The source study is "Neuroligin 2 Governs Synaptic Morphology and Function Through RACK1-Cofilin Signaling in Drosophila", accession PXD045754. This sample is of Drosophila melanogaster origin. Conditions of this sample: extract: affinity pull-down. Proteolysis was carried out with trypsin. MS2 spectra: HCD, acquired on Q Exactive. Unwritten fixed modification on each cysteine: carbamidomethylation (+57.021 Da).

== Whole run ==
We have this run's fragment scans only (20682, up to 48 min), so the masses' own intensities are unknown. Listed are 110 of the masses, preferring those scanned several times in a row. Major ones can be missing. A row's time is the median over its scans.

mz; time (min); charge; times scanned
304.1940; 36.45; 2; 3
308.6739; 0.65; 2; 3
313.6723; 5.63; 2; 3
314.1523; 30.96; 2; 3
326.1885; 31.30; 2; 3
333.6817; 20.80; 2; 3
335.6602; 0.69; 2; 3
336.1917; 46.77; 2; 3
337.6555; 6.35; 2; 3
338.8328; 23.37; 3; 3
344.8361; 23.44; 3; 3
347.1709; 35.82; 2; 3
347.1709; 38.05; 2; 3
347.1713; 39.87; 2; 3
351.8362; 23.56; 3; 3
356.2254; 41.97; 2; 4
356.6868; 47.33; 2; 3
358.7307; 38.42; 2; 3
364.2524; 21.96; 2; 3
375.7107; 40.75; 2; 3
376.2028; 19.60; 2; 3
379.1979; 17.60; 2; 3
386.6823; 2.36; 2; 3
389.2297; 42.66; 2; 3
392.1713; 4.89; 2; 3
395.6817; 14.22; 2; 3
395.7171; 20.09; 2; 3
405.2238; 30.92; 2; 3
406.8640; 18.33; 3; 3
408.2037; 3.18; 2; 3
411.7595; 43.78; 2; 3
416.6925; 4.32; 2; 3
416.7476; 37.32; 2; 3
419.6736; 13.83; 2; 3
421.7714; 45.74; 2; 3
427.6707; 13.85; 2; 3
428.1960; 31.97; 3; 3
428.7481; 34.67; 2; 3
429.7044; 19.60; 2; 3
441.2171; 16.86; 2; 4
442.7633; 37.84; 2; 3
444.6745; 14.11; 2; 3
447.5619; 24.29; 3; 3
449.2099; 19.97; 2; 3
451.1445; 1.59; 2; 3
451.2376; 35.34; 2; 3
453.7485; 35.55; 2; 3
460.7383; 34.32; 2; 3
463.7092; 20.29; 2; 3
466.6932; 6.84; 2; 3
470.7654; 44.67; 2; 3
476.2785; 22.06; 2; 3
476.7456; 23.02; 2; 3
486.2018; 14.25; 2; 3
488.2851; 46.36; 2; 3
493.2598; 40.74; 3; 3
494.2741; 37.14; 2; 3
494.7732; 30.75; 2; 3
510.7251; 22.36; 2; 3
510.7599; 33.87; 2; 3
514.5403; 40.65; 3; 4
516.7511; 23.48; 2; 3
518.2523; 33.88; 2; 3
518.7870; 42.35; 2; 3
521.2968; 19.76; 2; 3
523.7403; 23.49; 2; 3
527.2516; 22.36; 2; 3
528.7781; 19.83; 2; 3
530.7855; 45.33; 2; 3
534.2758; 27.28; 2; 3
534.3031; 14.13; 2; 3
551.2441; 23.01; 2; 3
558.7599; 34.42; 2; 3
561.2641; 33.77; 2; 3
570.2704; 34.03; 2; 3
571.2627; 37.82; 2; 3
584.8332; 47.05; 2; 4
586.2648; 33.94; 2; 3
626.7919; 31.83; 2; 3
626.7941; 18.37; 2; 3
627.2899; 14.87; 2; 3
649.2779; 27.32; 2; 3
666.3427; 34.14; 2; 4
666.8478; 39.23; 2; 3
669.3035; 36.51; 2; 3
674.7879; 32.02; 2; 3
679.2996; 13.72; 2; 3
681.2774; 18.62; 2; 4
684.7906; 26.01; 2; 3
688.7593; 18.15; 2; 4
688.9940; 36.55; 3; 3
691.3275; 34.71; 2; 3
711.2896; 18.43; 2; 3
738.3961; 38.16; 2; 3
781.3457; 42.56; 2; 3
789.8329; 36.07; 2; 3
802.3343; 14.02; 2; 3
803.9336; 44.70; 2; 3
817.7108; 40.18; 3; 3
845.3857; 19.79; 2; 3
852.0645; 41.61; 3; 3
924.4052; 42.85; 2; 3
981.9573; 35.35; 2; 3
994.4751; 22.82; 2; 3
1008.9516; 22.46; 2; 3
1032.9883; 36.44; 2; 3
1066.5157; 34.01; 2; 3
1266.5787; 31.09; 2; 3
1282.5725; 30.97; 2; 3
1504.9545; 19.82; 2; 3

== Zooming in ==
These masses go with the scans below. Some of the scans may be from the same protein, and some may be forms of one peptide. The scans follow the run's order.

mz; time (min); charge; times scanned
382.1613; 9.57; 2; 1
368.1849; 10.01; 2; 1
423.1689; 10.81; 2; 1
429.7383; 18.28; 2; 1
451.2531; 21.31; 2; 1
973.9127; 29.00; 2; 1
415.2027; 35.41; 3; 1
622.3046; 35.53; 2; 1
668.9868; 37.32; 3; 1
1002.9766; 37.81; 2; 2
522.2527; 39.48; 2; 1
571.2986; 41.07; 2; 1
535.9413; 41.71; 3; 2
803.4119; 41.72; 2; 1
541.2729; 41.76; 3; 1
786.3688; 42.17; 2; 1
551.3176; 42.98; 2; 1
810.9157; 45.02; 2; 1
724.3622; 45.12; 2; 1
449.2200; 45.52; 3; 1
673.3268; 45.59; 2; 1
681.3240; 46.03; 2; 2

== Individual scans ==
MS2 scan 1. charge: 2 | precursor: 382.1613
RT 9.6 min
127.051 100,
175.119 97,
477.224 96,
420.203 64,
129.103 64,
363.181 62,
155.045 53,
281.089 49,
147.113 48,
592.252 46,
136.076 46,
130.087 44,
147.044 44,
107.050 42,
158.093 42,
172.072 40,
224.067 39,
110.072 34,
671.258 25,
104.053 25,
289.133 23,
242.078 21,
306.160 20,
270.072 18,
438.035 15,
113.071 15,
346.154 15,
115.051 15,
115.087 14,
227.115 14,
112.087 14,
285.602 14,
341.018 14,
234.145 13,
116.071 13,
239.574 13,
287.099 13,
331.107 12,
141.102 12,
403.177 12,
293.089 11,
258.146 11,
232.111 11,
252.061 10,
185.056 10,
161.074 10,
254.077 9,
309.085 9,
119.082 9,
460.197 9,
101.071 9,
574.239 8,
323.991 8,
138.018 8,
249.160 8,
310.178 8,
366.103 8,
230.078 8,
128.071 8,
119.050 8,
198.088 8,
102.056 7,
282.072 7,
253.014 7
First choice: GNDGGGMR (0.99)
Source protein: CCHC-type zinc finger nucleic acid binding protein (CNBP, Q8T8R1)
Assignments:
104.053: immonium M
112.087: immonium R-NH3
115.051: internal GG
155.045: b2-NH3
158.093: y1-NH3
172.072: b2
175.119: y1
230.078: internal ND
270.072: b3-NH3
287.099: b3
289.133: y2-NH3
306.160: y2
346.154: y3-NH3
363.181: y3
403.177: y4-NH3
420.203: y4
460.197: y5-NH3
477.224: y5
574.239: y6-H2O
592.252: y6

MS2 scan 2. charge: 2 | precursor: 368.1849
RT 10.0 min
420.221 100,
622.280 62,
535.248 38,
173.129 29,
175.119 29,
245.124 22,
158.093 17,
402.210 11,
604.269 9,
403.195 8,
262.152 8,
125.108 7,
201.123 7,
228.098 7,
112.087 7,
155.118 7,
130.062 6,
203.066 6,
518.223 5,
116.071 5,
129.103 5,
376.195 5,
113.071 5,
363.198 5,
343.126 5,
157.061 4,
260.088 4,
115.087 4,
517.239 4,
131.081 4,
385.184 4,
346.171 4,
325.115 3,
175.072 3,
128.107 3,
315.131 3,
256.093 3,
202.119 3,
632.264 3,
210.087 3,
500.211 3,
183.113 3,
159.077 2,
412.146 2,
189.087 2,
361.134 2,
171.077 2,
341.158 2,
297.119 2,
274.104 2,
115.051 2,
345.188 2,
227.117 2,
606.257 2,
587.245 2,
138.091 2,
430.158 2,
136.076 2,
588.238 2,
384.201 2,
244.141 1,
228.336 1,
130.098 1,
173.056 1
First choice: LSDGTSR (0.99)
Source protein: Adult cuticle protein 65Aa (Acp65Aa, P91941)
Assignments:
112.087: immonium R-NH3
131.081: internal GT-CO
158.093: y1-NH3
159.077: internal GT
171.077: internal TS-H2O
173.056: internal DG
173.129: a2
175.072: internal SD-CO
175.119: y1
183.113: b2-H2O
189.087: internal TS
201.123: b2
203.066: internal SD
244.141: y2-H2O
245.124: y2-NH3
256.093: internal DGT-H2O
260.088: internal SDG
262.152: y2
274.104: internal DGT
345.188: y3-H2O
346.171: y3-NH3
361.134: internal SDGT
363.198: y3
402.210: y4-H2O
403.195: y4-NH3
420.221: y4
517.239: y5-H2O
518.223: y5-NH3
535.248: y5
604.269: y6-H2O
622.280: y6

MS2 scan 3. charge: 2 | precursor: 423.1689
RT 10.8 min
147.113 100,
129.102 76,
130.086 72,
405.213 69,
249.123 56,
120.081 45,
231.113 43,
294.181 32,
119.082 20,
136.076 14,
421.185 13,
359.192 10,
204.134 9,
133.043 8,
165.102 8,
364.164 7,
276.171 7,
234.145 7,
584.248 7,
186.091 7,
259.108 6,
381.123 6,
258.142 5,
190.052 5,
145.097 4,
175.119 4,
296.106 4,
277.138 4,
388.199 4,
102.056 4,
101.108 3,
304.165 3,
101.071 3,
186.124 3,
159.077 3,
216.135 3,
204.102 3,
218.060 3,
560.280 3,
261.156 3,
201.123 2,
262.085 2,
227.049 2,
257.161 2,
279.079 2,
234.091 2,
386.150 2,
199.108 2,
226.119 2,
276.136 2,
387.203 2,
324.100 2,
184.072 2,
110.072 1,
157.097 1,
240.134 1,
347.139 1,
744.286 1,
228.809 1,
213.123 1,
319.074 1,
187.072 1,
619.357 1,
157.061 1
First choice: TCYGCGK (0.99)
Source protein: CCHC-type zinc finger nucleic acid binding protein (CNBP, Q8T8R1)
Assignments:
101.108: immonium K
129.102: y1-H2O
130.086: y1-NH3
133.043: immonium C(cam)
136.076: immonium Y
147.113: y1
186.124: y2-H2O
204.134: y2
234.091: a2
262.085: b2
347.139: y3-NH3
364.164: y3
381.123: internal CYG
421.185: y4
584.248: y5
744.286: y6

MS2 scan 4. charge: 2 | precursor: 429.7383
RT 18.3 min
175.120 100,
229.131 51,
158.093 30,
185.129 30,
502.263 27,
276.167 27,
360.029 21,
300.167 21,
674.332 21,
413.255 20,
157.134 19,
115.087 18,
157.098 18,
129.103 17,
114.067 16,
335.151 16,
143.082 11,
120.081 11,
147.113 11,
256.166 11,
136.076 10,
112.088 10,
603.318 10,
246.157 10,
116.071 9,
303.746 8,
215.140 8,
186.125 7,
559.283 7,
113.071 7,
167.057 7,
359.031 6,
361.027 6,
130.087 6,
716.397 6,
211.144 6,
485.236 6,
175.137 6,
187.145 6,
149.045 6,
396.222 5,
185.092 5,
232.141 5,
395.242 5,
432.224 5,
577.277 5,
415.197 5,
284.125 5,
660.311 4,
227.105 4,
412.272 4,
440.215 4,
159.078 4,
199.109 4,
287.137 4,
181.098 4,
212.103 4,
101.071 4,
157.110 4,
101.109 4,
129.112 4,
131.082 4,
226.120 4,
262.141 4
First choice: AAITPETR (0.95)
Source protein: Uncharacterized protein CG5902 (CG5902, Q9VCF0)
Assignments:
112.088: immonium R-NH3
115.087: a2
129.112: immonium R
143.082: b2
157.110: y1-H2O
158.093: y1-NH3
175.120: y1
256.166: b3
276.167: y2
485.236: y4-NH3
502.263: y4
716.397: y6

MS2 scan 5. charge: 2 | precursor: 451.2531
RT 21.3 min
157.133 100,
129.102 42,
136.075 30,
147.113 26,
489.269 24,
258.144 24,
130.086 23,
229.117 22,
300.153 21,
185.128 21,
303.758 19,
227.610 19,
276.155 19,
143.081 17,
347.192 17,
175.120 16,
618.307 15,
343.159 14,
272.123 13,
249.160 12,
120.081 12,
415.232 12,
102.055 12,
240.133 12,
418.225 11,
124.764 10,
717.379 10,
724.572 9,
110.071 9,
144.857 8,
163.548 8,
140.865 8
First choice: AIVEAAAEK (0.99)
Source protein: Zinc carboxypeptidase A 1 (CG2915, Q86P95)
Assignments:
102.055: immonium E
129.102: y1-H2O
130.086: y1-NH3
143.081: internal AA
147.113: y1
157.133: a2
185.128: b2
229.117: internal VE
258.144: y2-H2O
272.123: internal EAA
276.155: y2
300.153: internal VEA
343.159: internal EAAA
347.192: y3
418.225: y4
489.269: y5
618.307: y6
717.379: y7

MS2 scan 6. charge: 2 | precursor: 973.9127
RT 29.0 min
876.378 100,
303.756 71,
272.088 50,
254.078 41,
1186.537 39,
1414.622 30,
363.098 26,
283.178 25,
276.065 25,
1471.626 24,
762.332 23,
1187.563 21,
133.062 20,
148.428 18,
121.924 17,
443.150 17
First choice: DCSLGGGGGPGGVGGGGGGGGGGMR (0.90)
Source protein: CCHC-type zinc finger nucleic acid binding protein (CNBP, Q8T8R1)
Assignments:
276.065: b2
363.098: b3
762.332: y10
876.378: y12
1186.537: y16
1414.622: y20
1471.626: y21

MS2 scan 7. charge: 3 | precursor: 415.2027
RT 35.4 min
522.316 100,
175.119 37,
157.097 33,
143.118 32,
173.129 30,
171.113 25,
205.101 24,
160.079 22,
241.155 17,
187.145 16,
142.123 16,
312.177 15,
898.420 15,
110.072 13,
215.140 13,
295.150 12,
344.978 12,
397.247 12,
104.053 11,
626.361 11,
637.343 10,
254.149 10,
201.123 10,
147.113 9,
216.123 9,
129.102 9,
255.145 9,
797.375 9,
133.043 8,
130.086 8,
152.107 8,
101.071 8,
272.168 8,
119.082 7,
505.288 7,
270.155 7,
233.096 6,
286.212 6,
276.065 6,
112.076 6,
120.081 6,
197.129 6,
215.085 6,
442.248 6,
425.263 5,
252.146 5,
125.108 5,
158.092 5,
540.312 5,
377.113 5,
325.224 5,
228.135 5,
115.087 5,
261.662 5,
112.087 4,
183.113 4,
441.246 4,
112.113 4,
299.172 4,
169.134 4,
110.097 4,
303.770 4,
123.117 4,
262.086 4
First choice: LTMTCDPIHR (0.99)
Source protein: GH20802p (Dmel\CG2233, Q9W3L4)
Assignments:
104.053: immonium M
110.072: immonium H
112.087: immonium R-NH3
133.043: immonium C(cam)
158.092: y1-NH3
175.119: y1
187.145: a2
197.129: b2-H2O
215.140: b2
261.662: y4^2
295.150: y2-NH3
312.177: y2
377.113: internal TCD
425.263: y3
505.288: y4-NH3
522.316: y4
637.343: y5
797.375: y6
898.420: y7

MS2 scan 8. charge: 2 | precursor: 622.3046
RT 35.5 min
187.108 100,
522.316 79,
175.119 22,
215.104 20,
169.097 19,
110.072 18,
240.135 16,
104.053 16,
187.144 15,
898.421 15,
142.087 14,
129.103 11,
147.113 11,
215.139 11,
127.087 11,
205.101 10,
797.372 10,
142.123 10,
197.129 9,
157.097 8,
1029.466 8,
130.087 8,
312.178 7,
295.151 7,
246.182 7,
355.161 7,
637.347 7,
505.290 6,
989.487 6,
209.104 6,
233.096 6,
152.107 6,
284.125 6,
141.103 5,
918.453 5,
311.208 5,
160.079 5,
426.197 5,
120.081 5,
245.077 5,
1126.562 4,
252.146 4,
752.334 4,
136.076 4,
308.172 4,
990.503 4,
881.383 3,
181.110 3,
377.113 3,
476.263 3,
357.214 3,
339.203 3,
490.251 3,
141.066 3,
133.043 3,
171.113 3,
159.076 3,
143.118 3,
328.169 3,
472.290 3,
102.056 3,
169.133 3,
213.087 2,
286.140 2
Same neutral mass as scan 7, at another charge and at about the same time. Recurring here: that scan's b2, y1, y2, y4, y5, y6 and y7.
First choice: LTMTCDPIHR (0.90)
Source protein: GH20802p (Dmel\CG2233, Q9W3L4)
Assignments:
104.053: immonium M
110.072: immonium H
133.043: immonium C(cam)
175.119: y1
187.144: a2
197.129: b2-H2O
215.139: b2
295.151: y2-NH3
312.178: y2
328.169: b3-H2O
377.113: internal TCD
505.290: y4-NH3
522.316: y4
637.347: y5
797.372: y6
898.421: y7
1029.466: y8

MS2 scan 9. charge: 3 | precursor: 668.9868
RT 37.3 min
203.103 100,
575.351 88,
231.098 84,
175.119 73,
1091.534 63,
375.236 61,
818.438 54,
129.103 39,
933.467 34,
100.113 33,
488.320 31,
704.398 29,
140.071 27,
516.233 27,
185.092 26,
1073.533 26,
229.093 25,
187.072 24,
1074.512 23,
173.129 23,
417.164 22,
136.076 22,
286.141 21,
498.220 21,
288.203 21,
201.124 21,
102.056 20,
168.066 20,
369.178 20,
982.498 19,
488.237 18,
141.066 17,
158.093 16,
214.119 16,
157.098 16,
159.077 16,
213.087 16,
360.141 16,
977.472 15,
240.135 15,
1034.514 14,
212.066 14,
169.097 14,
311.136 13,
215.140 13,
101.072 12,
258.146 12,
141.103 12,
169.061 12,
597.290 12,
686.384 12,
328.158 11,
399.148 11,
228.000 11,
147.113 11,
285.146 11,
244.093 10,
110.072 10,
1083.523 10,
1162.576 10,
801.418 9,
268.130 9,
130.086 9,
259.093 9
First choice: TEEGVVNNAGTDNESISIR (0.99)
Source protein: Adult cuticle protein 65Aa (Acp65Aa, P91941)
Assignments:
102.056: immonium E
129.103: internal GV-CO
141.066: internal GT-H2O
157.098: internal GV
158.093: y1-NH3
159.077: internal GT
169.061: internal EG-H2O
173.129: internal SI-CO
175.119: y1
187.072: internal EG
201.124: internal SI
203.103: a2
213.087: b2-H2O
214.119: internal VN
229.093: internal NN
231.098: b2
244.093: internal NE
259.093: internal EE
268.130: internal EGV-H2O
286.141: internal EGV
288.203: y2
360.141: b3
375.236: y3
399.148: b4-H2O
417.164: b4
488.237: a5
488.320: y4
498.220: b5-H2O
516.233: b5
575.351: y5
597.290: b6-H2O
686.384: y6-H2O
704.398: y6
801.418: y7-NH3
818.438: y7
933.467: y8
1034.514: y9
1073.533: y10-H2O
1074.512: y10-NH3
1091.534: y10
1162.576: y11

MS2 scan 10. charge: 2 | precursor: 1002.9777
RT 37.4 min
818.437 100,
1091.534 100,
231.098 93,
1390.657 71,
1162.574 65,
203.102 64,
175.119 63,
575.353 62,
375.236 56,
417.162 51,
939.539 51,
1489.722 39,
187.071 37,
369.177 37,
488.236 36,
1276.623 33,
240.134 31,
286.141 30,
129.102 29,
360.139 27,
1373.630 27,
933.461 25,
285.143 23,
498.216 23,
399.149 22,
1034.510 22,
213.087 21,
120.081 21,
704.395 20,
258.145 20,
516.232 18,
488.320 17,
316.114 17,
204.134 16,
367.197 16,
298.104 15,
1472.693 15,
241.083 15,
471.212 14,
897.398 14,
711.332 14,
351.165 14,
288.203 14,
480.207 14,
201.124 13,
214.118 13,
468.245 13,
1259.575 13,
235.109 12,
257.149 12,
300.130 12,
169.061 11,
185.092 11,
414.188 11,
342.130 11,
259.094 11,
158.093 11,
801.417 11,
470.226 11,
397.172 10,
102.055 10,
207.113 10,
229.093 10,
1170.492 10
The same neutral mass as scan 9, in a different charge state and at about the same time. Shared peaks include scan 9's y4, y5, y6, y7, y8, y9, y10 and y11.
First choice: TEEGVVNNAGTDNESISIR (0.99)
Source protein: Adult cuticle protein 65Aa (Acp65Aa, P91941)
Assignments:
102.055: immonium E
158.093: y1-NH3
169.061: internal EG-H2O
175.119: y1
187.071: internal EG
201.124: internal SI
203.102: a2
213.087: b2-H2O
214.118: internal VN
229.093: internal NN
231.098: b2
241.083: internal EE-H2O
259.094: internal EE
286.141: internal EGV
288.203: y2
298.104: internal EEG-H2O
300.130: internal NNA
316.114: internal EEG
342.130: b3-H2O
360.139: b3
375.236: y3
399.149: b4-H2O
417.162: b4
488.236: a5
488.320: y4
498.216: b5-H2O
516.232: b5
575.353: y5
704.395: y6
711.332: b7-H2O
801.417: y7-NH3
818.437: y7
897.398: b9-NH3
933.461: y8
1034.510: y9
1091.534: y10
1162.574: y11
1170.492: b12-NH3
1259.575: y12-NH3
1276.623: y12
1373.630: y13-NH3
1390.657: y13
1472.693: y14-NH3
1489.722: y14

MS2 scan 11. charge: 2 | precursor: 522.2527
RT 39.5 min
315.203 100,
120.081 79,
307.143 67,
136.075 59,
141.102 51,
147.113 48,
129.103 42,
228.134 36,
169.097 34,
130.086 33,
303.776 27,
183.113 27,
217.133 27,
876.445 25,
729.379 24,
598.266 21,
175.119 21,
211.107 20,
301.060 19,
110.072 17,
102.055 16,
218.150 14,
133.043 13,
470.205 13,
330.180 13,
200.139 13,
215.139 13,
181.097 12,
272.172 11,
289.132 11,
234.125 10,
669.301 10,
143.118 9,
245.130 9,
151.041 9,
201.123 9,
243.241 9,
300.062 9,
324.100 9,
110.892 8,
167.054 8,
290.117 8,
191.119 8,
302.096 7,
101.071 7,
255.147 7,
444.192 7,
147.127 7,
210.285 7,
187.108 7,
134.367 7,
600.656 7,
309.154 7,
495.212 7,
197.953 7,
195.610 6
First choice: INFAGAYCK (0.99)
Source protein: Laminin subunit alpha (LanA, Q00174)
Assignments:
120.081: immonium F
129.103: y1-H2O
130.086: y1-NH3
133.043: immonium C(cam)
136.075: immonium Y
147.113: y1
200.139: a2
211.107: b2-NH3
228.134: b2
289.132: y2-H2O
290.117: y2-NH3
307.143: y2
470.205: y3
598.266: y5
669.301: y6

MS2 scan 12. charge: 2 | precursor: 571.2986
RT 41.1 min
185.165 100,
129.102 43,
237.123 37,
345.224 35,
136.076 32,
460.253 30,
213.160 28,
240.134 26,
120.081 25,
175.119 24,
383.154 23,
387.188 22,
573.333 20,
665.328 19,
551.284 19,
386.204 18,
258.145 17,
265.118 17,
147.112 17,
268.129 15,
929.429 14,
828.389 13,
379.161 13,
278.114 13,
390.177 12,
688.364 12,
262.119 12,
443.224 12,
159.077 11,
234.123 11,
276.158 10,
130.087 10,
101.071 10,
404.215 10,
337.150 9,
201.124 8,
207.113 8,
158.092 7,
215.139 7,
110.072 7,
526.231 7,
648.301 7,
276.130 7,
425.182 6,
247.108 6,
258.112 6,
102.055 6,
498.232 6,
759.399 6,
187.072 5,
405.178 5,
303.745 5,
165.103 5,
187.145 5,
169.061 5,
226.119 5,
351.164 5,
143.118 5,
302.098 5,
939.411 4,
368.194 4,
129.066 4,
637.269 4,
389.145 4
First choice: VLTYNFQEK (0.99)
Source protein: Zinc carboxypeptidase A 1 (CG2915, Q86P95)
Assignments:
101.071: immonium Q
102.055: immonium E
120.081: immonium F
129.102: y1-H2O
130.087: y1-NH3
136.076: immonium Y
147.112: y1
185.165: a2
187.145: internal LT-CO
213.160: b2
215.139: internal LT
234.123: internal NF-CO
237.123: internal TY-CO
247.108: internal TY-H2O
258.145: y2-H2O
262.119: internal NF
265.118: internal TY
276.158: y2
278.114: internal YN
379.161: internal TYN
386.204: y3-H2O
387.188: y3-NH3
390.177: internal NFQ
404.215: y3
405.178: internal FQE
425.182: internal YNF
526.231: internal TYNF
551.284: y4
648.301: y5-NH3
665.328: y5
828.389: y6
929.429: y7

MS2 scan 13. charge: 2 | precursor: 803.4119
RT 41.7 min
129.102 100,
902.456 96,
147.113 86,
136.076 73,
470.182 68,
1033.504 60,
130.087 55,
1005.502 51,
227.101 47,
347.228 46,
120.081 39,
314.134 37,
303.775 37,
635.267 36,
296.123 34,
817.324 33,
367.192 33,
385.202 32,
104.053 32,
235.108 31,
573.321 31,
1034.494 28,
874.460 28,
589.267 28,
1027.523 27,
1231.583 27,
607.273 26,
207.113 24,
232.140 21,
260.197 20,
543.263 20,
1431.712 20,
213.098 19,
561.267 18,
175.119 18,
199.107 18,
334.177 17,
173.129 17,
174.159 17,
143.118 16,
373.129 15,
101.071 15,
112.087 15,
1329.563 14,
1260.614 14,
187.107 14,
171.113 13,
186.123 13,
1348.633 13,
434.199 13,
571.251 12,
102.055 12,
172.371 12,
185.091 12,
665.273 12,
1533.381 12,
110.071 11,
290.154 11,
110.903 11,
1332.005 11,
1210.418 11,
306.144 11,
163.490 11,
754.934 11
First choice: MPRPPPPEMPESLK (0.99)
Source protein: Phosphate carrier protein, mitochondrial (Mpcp1, Q7JUS9)
Assignments:
102.055: immonium E
104.053: immonium M
112.087: immonium R-NH3
129.102: y1-H2O
130.087: y1-NH3
147.113: y1
260.197: y2
296.123: internal PES-H2O
314.134: internal PES
347.228: y3
367.192: b3-H2O
385.202: b3
573.321: y5
874.460: a8
902.456: b8
1005.502: a9
1027.523: y9
1033.504: b9

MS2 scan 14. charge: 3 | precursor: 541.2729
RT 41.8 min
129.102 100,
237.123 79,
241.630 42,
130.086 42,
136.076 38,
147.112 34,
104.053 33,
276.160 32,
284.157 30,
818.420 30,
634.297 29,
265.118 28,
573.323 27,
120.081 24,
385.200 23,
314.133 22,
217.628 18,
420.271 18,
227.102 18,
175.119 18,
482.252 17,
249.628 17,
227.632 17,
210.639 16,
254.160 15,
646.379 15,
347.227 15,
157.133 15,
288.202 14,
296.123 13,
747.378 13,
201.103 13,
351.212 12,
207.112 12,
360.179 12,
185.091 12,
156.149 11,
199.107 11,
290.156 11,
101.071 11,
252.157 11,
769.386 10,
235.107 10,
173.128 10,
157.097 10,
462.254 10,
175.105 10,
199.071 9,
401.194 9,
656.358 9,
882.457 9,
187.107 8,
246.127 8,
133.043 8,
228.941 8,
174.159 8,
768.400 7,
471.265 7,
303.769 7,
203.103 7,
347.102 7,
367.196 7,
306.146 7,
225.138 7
Relative to scan 13, this peptide measures about 15.99 Da heavier. Shared peaks include scan 13's b3, y1, y3 and y5.
First choice: MPRPPPPEM[+15.9949]PESLK (0.85)
Source protein: Phosphate carrier protein, mitochondrial (Mpcp1, Q7JUS9)
Assignments:
104.053: immonium M
129.102: y1-H2O
130.086: y1-NH3
147.112: y1
201.103: a2
241.630: b4^2
290.156: b5^2
296.123: internal PES-H2O
314.133: internal PES
347.227: y3
351.212: internal PRP
385.200: b3
482.252: b4
573.323: y5
656.358: y6-CH4SO
882.457: y8-CH4SO

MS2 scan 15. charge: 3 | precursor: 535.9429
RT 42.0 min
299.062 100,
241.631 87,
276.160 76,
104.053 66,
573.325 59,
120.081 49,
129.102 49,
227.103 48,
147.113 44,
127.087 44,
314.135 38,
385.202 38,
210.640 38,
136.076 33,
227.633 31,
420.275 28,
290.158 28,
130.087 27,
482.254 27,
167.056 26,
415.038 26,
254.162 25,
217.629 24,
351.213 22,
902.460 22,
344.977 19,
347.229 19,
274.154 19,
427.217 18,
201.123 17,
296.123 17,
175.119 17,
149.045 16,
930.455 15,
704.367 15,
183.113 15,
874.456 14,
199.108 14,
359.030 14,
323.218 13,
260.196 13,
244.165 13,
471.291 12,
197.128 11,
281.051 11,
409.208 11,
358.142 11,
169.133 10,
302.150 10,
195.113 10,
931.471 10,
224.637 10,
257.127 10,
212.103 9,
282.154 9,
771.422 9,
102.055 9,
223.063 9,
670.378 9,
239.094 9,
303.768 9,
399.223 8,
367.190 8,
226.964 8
Same neutral mass as scan 13, at another charge and at about the same time. Shared peaks include scan 13's b3, b8, y1, y2, y3 and y5.
First choice: MPRPPPPEMPESLK (0.99)
Source protein: Phosphate carrier protein, mitochondrial (Mpcp1, Q7JUS9)
Assignments:
102.055: immonium E
104.053: immonium M
129.102: y1-H2O
130.087: y1-NH3
147.113: y1
241.631: b4^2
260.196: y2
290.158: b5^2
296.123: internal PES-H2O
314.135: internal PES
347.229: y3
351.213: internal PRP
358.142: internal PEM
367.190: b3-H2O
385.202: b3
427.217: internal PESL
482.254: b4
573.325: y5
704.367: y6
874.456: a8
902.460: b8
930.455: y8

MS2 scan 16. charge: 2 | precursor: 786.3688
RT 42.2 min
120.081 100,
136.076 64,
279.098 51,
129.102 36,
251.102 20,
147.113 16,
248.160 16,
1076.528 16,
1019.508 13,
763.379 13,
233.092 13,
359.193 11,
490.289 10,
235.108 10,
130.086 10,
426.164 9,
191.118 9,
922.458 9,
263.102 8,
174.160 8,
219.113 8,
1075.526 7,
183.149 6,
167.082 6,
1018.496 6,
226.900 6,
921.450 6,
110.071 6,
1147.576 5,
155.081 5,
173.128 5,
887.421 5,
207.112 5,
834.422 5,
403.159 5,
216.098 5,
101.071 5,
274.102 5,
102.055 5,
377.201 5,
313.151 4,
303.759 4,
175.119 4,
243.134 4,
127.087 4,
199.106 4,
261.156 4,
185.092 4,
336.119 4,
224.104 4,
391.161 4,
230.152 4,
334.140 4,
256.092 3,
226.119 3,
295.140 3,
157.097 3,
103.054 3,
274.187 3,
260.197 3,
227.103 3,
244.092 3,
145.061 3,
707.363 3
First choice: YDFAGPSAGSELETK (0.99)
Source protein: Zinc carboxypeptidase A 1 (CG2915, Q86P95)
Assignments:
102.055: immonium E
120.081: immonium F
127.087: internal GP-CO
129.102: y1-H2O
130.086: y1-NH3
136.076: immonium Y
145.061: internal GS
147.113: y1
155.081: internal GP
157.097: internal PS-CO
167.082: internal PS-H2O
185.092: internal PS
191.118: internal FA-CO
216.098: internal SAG
219.113: internal FA
226.119: internal AGP
230.152: y2-H2O
235.108: internal DF-CO
243.134: internal EL
248.160: y2
251.102: a2
256.092: internal GSE-H2O
263.102: internal DF
274.102: internal GSE
279.098: b2
313.151: internal AGPS
334.140: internal DFA
359.193: y3-H2O
377.201: y3
391.161: internal DFAG
426.164: b3
490.289: y4
763.379: y7
834.422: y8
921.450: y9
1018.496: y10
1075.526: y11

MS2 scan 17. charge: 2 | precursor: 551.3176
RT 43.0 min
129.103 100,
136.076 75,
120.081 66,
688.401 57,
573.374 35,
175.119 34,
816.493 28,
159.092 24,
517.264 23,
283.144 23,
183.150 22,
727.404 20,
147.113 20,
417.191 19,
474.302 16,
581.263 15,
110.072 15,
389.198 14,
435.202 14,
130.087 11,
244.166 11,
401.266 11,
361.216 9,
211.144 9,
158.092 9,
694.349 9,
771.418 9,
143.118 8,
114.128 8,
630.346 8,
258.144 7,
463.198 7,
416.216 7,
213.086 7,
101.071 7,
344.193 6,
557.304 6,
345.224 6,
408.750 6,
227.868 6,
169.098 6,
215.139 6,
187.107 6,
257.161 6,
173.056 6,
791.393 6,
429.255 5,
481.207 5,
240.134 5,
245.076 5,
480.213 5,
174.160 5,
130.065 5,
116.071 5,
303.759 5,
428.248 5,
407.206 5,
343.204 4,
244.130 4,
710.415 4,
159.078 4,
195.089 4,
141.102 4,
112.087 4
First choice: DGIKDVISVR (0.99)
Source protein: GH20802p (Dmel\CG2233, Q9W3L4)
Assignments:
112.087: immonium R-NH3
158.092: y1-NH3
173.056: b2
175.119: y1
257.161: y2-NH3
258.144: a3
343.204: y3-H2O
344.193: y3-NH3
361.216: y3
408.750: y7^2
474.302: y4
573.374: y5
688.401: y6
816.493: y7

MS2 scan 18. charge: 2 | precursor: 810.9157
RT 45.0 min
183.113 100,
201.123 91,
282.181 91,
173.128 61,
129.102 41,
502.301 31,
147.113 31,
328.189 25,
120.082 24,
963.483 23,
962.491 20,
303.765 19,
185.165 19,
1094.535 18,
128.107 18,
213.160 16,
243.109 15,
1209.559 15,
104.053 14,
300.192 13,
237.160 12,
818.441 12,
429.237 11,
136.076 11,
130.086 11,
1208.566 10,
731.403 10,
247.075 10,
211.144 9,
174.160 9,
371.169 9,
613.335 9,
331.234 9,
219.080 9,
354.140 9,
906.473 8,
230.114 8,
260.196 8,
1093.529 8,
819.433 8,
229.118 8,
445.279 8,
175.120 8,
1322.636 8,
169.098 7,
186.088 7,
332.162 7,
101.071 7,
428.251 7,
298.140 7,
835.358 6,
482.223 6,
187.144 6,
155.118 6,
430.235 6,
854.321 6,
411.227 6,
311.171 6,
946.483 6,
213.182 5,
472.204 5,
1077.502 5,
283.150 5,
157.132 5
First choice: VTVLDMGSSTQGNAIK (0.99)
Source protein: Zinc carboxypeptidase A 1 (CG2915, Q86P95)
Assignments:
101.071: immonium Q
104.053: immonium M
129.102: y1-H2O
130.086: y1-NH3
147.113: y1
173.128: a2
183.113: b2-H2O
185.165: internal VL-CO
186.088: internal QG
201.123: b2
213.160: internal VL
219.080: internal DM-CO
229.118: internal LD
230.114: internal TQ
243.109: internal GNA
247.075: internal DM
260.196: y2
282.181: b3-H2O
300.192: b3
328.189: internal VLD
331.234: y3
371.169: internal QGNA
428.251: y4-NH3
429.237: internal TVLD
445.279: y4
502.301: y5
613.335: y6-NH3
731.403: y7
818.441: y8
962.491: y10
1093.529: y11
1208.566: y12
1209.559: y12 isotope

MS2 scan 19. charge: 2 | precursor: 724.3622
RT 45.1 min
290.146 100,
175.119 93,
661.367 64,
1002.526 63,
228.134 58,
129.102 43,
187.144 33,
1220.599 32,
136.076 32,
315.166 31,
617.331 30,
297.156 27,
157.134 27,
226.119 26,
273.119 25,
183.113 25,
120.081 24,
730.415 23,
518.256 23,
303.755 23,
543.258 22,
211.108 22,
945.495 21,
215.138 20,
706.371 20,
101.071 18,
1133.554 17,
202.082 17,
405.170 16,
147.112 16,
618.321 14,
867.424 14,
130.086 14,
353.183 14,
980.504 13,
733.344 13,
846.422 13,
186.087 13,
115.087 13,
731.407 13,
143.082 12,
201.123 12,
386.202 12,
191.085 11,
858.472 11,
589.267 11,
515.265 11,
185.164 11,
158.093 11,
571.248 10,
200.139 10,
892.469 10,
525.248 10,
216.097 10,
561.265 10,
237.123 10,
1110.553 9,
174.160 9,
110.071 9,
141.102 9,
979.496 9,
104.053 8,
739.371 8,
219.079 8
First choice: LNSMGSQLVIDDR (0.99)
Source protein: Laminin subunit alpha (LanA, Q00174)
Assignments:
101.071: immonium Q
104.053: immonium M
158.093: y1-NH3
175.119: y1
191.085: internal SM-CO
200.139: a2
202.082: internal NS
211.108: b2-NH3
216.097: internal SQ
219.079: internal SM
228.134: b2
273.119: y2-NH3
290.146: y2
297.156: b3-H2O
315.166: b3
386.202: internal GSQL
405.170: y3
518.256: y4
617.331: y5
730.415: y6
858.472: y7
945.495: y8
1002.526: y9
1133.554: y10
1220.599: y11

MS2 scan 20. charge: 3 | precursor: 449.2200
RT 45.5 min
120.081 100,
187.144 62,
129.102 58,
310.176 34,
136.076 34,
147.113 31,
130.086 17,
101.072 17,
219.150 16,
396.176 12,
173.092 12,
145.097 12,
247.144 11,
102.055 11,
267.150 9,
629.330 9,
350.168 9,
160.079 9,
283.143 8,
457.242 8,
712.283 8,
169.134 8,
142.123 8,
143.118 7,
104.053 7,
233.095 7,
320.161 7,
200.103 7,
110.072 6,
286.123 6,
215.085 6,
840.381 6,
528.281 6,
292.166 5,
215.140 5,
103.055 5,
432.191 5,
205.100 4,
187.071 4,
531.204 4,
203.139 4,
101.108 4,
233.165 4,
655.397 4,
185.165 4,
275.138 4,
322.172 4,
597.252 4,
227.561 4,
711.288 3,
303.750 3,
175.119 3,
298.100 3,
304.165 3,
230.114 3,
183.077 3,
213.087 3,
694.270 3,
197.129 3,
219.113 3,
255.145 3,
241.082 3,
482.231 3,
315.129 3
First choice: MTAQEGVTAFYK (0.99)
Source protein: Phosphate carrier protein, mitochondrial (Mpcp1, Q7JUS9)
Assignments:
101.072: immonium Q
101.108: immonium K
102.055: immonium E
104.053: immonium M
120.081: immonium F
129.102: y1-H2O
130.086: y1-NH3
136.076: immonium Y
145.097: internal TA-CO
147.113: y1
173.092: internal TA
187.071: internal EG
200.103: internal AQ
205.100: a2
215.085: b2-H2O
219.113: internal AF
233.095: b2
286.123: b3-H2O
292.166: y2-H2O
310.176: y2
315.129: internal QEG
320.161: internal TAF
432.191: b4
457.242: y3
528.281: y4
629.330: y5

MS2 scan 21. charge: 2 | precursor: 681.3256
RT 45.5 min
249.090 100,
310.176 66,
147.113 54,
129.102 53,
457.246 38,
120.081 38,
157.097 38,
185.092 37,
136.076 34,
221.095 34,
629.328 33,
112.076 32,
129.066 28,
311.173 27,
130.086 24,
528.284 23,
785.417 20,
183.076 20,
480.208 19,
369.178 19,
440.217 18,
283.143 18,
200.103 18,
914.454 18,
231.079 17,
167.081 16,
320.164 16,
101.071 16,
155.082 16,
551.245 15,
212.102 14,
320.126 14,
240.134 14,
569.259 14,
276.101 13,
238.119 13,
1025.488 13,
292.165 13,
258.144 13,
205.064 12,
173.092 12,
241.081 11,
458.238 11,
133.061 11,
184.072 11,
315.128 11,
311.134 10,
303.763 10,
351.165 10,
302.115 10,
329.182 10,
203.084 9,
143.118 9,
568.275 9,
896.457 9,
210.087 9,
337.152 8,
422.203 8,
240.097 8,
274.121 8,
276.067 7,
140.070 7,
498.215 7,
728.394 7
Compared with scan 20, the neutral mass is about 16.00 Da heavier. Recurring here: scan 20's y1, y2, y3, y4 and y5. Shifted by that mass: that scan's b2 to 249.090.
First choice: M[+15.9949]TAQEGVTAFYK (0.99)
Source protein: Phosphate carrier protein, mitochondrial (Mpcp1, Q7JUS9)
Assignments:
101.071: immonium Q
120.081: immonium F
129.102: y1-H2O
130.086: y1-NH3
136.076: immonium Y
147.113: y1
155.082: internal TA-H2O
157.097: internal GV
173.092: internal TA
185.092: b2-CH4SO
200.103: internal AQ
221.095: a2
231.079: b2-H2O
240.134: internal GVT-H2O
249.090: b2
258.144: internal GVT
292.165: y2-H2O
302.115: b3-H2O
310.176: y2
315.128: internal QEG
320.126: b3
329.182: internal GVTA
440.217: y3-NH3
457.246: y3
528.284: y4
629.328: y5
728.394: y6
785.417: y7
896.457: y8-H2O
914.454: y8
1025.488: y9-NH3

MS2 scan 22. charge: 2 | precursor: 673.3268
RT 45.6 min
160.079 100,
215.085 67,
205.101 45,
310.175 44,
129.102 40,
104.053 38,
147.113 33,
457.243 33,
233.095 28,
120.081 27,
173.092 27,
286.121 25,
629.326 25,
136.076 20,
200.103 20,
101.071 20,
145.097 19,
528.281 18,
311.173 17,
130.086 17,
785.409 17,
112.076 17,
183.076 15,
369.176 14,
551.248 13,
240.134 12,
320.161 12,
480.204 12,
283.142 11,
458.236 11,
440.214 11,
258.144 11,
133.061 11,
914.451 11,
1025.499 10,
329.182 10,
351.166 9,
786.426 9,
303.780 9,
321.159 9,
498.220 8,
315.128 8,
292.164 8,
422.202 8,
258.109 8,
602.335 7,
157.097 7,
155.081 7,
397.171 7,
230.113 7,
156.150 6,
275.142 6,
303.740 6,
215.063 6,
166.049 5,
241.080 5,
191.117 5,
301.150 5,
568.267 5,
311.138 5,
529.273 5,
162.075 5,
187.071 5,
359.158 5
Same neutral mass as scan 20, in a different charge state and at about the same time. Recurring here: scan 20's b2, y1, y2, y3, y4 and y5.
First choice: MTAQEGVTAFYK (0.99)
Source protein: Phosphate carrier protein, mitochondrial (Mpcp1, Q7JUS9)
Assignments:
101.071: immonium Q
104.053: immonium M
120.081: immonium F
129.102: y1-H2O
130.086: y1-NH3
136.076: immonium Y
145.097: internal TA-CO
147.113: y1
155.081: internal TA-H2O
157.097: internal GV
173.092: internal TA
187.071: internal EG
200.103: internal AQ
205.101: a2
215.085: b2-H2O
230.113: internal QE-CO
233.095: b2
240.134: internal GVT-H2O
258.109: internal QE
258.144: internal GVT
283.142: internal FY-CO
286.121: b3-H2O
292.164: y2-H2O
301.150: internal TAQ
310.175: y2
311.138: internal FY
315.128: internal QEG
320.161: internal TAF
329.182: internal GVTA
440.214: y3-NH3
457.243: y3
528.281: y4
629.326: y5
785.409: y7
914.451: y8
1025.499: y9-NH3

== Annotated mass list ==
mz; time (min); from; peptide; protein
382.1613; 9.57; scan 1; GNDGGGMR; CNBP
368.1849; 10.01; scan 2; LSDGTSR; Acp65Aa
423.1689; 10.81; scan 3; TCYGCGK; CNBP
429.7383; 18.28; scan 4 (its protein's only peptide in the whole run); AAITPETR; CG5902 (rests on one peptide)
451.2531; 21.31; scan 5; AIVEAAAEK; Zinc carboxypeptidase A 1 (Q86P95)
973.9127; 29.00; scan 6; DCSLGGGGGPGGVGGGGGGGGGGMR; CNBP
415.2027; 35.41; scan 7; LTMTCDPIHR; GH20802p (Q9W3L4)
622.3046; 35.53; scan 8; LTMTCDPIHR; GH20802p (Q9W3L4)
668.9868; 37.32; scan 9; TEEGVVNNAGTDNESISIR; Acp65Aa
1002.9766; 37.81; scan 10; TEEGVVNNAGTDNESISIR; Acp65Aa
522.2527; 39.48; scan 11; INFAGAYCK; LanA
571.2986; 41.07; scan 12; VLTYNFQEK; Zinc carboxypeptidase A 1 (Q86P95)
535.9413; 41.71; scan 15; MPRPPPPEMPESLK; Mpcp1
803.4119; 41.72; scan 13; MPRPPPPEMPESLK; Mpcp1
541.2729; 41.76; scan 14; MPRPPPPEM[+15.9949]PESLK; Mpcp1
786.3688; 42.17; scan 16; YDFAGPSAGSELETK; Zinc carboxypeptidase A 1 (Q86P95)
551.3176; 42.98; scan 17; DGIKDVISVR; GH20802p (Q9W3L4)
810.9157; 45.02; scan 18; VTVLDMGSSTQGNAIK; Zinc carboxypeptidase A 1 (Q86P95)
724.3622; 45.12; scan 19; LNSMGSQLVIDDR; LanA
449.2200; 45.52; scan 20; MTAQEGVTAFYK; Mpcp1
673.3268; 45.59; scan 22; MTAQEGVTAFYK; Mpcp1
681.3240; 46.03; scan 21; M[+15.9949]TAQEGVTAFYK; Mpcp1

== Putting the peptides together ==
- Scans 1, 3 and 6: 3 peptides of CCHC-type zinc finger nucleic acid binding protein (CNBP, Q8T8R1). These scans cover residues 19-51 and 144-150 of its 165 residues.
- Scans 2, 9 and 10: 2 peptides of Adult cuticle protein 65Aa (Acp65Aa, P91941). These scans cover residues 47-72 of its 105 residues.
- Scans 5, 12, 16 and 18: 4 peptides of Zinc carboxypeptidase A 1 (CG2915, Q86P95). These scans cover residues 122-130, 174-189, 299-313 and 441-449 of its 453 residues.
- Scans 7, 8 and 17: 2 peptides of GH20802p (Dmel\CG2233, Q9W3L4). These scans cover residues 90-99 and 104-113 of its 414 residues.
- Scans 11 and 19: 2 peptides of Laminin subunit alpha (LanA, Q00174). These scans cover residues 472-480 and 3115-3127 of its 3712 residues.
- Scans 13, 14, 15, 20, 21 and 22: 2 peptides of Phosphate carrier protein, mitochondrial (Mpcp1, Q7JUS9). These scans cover residues 217-228 and 352-365 of its 374 residues.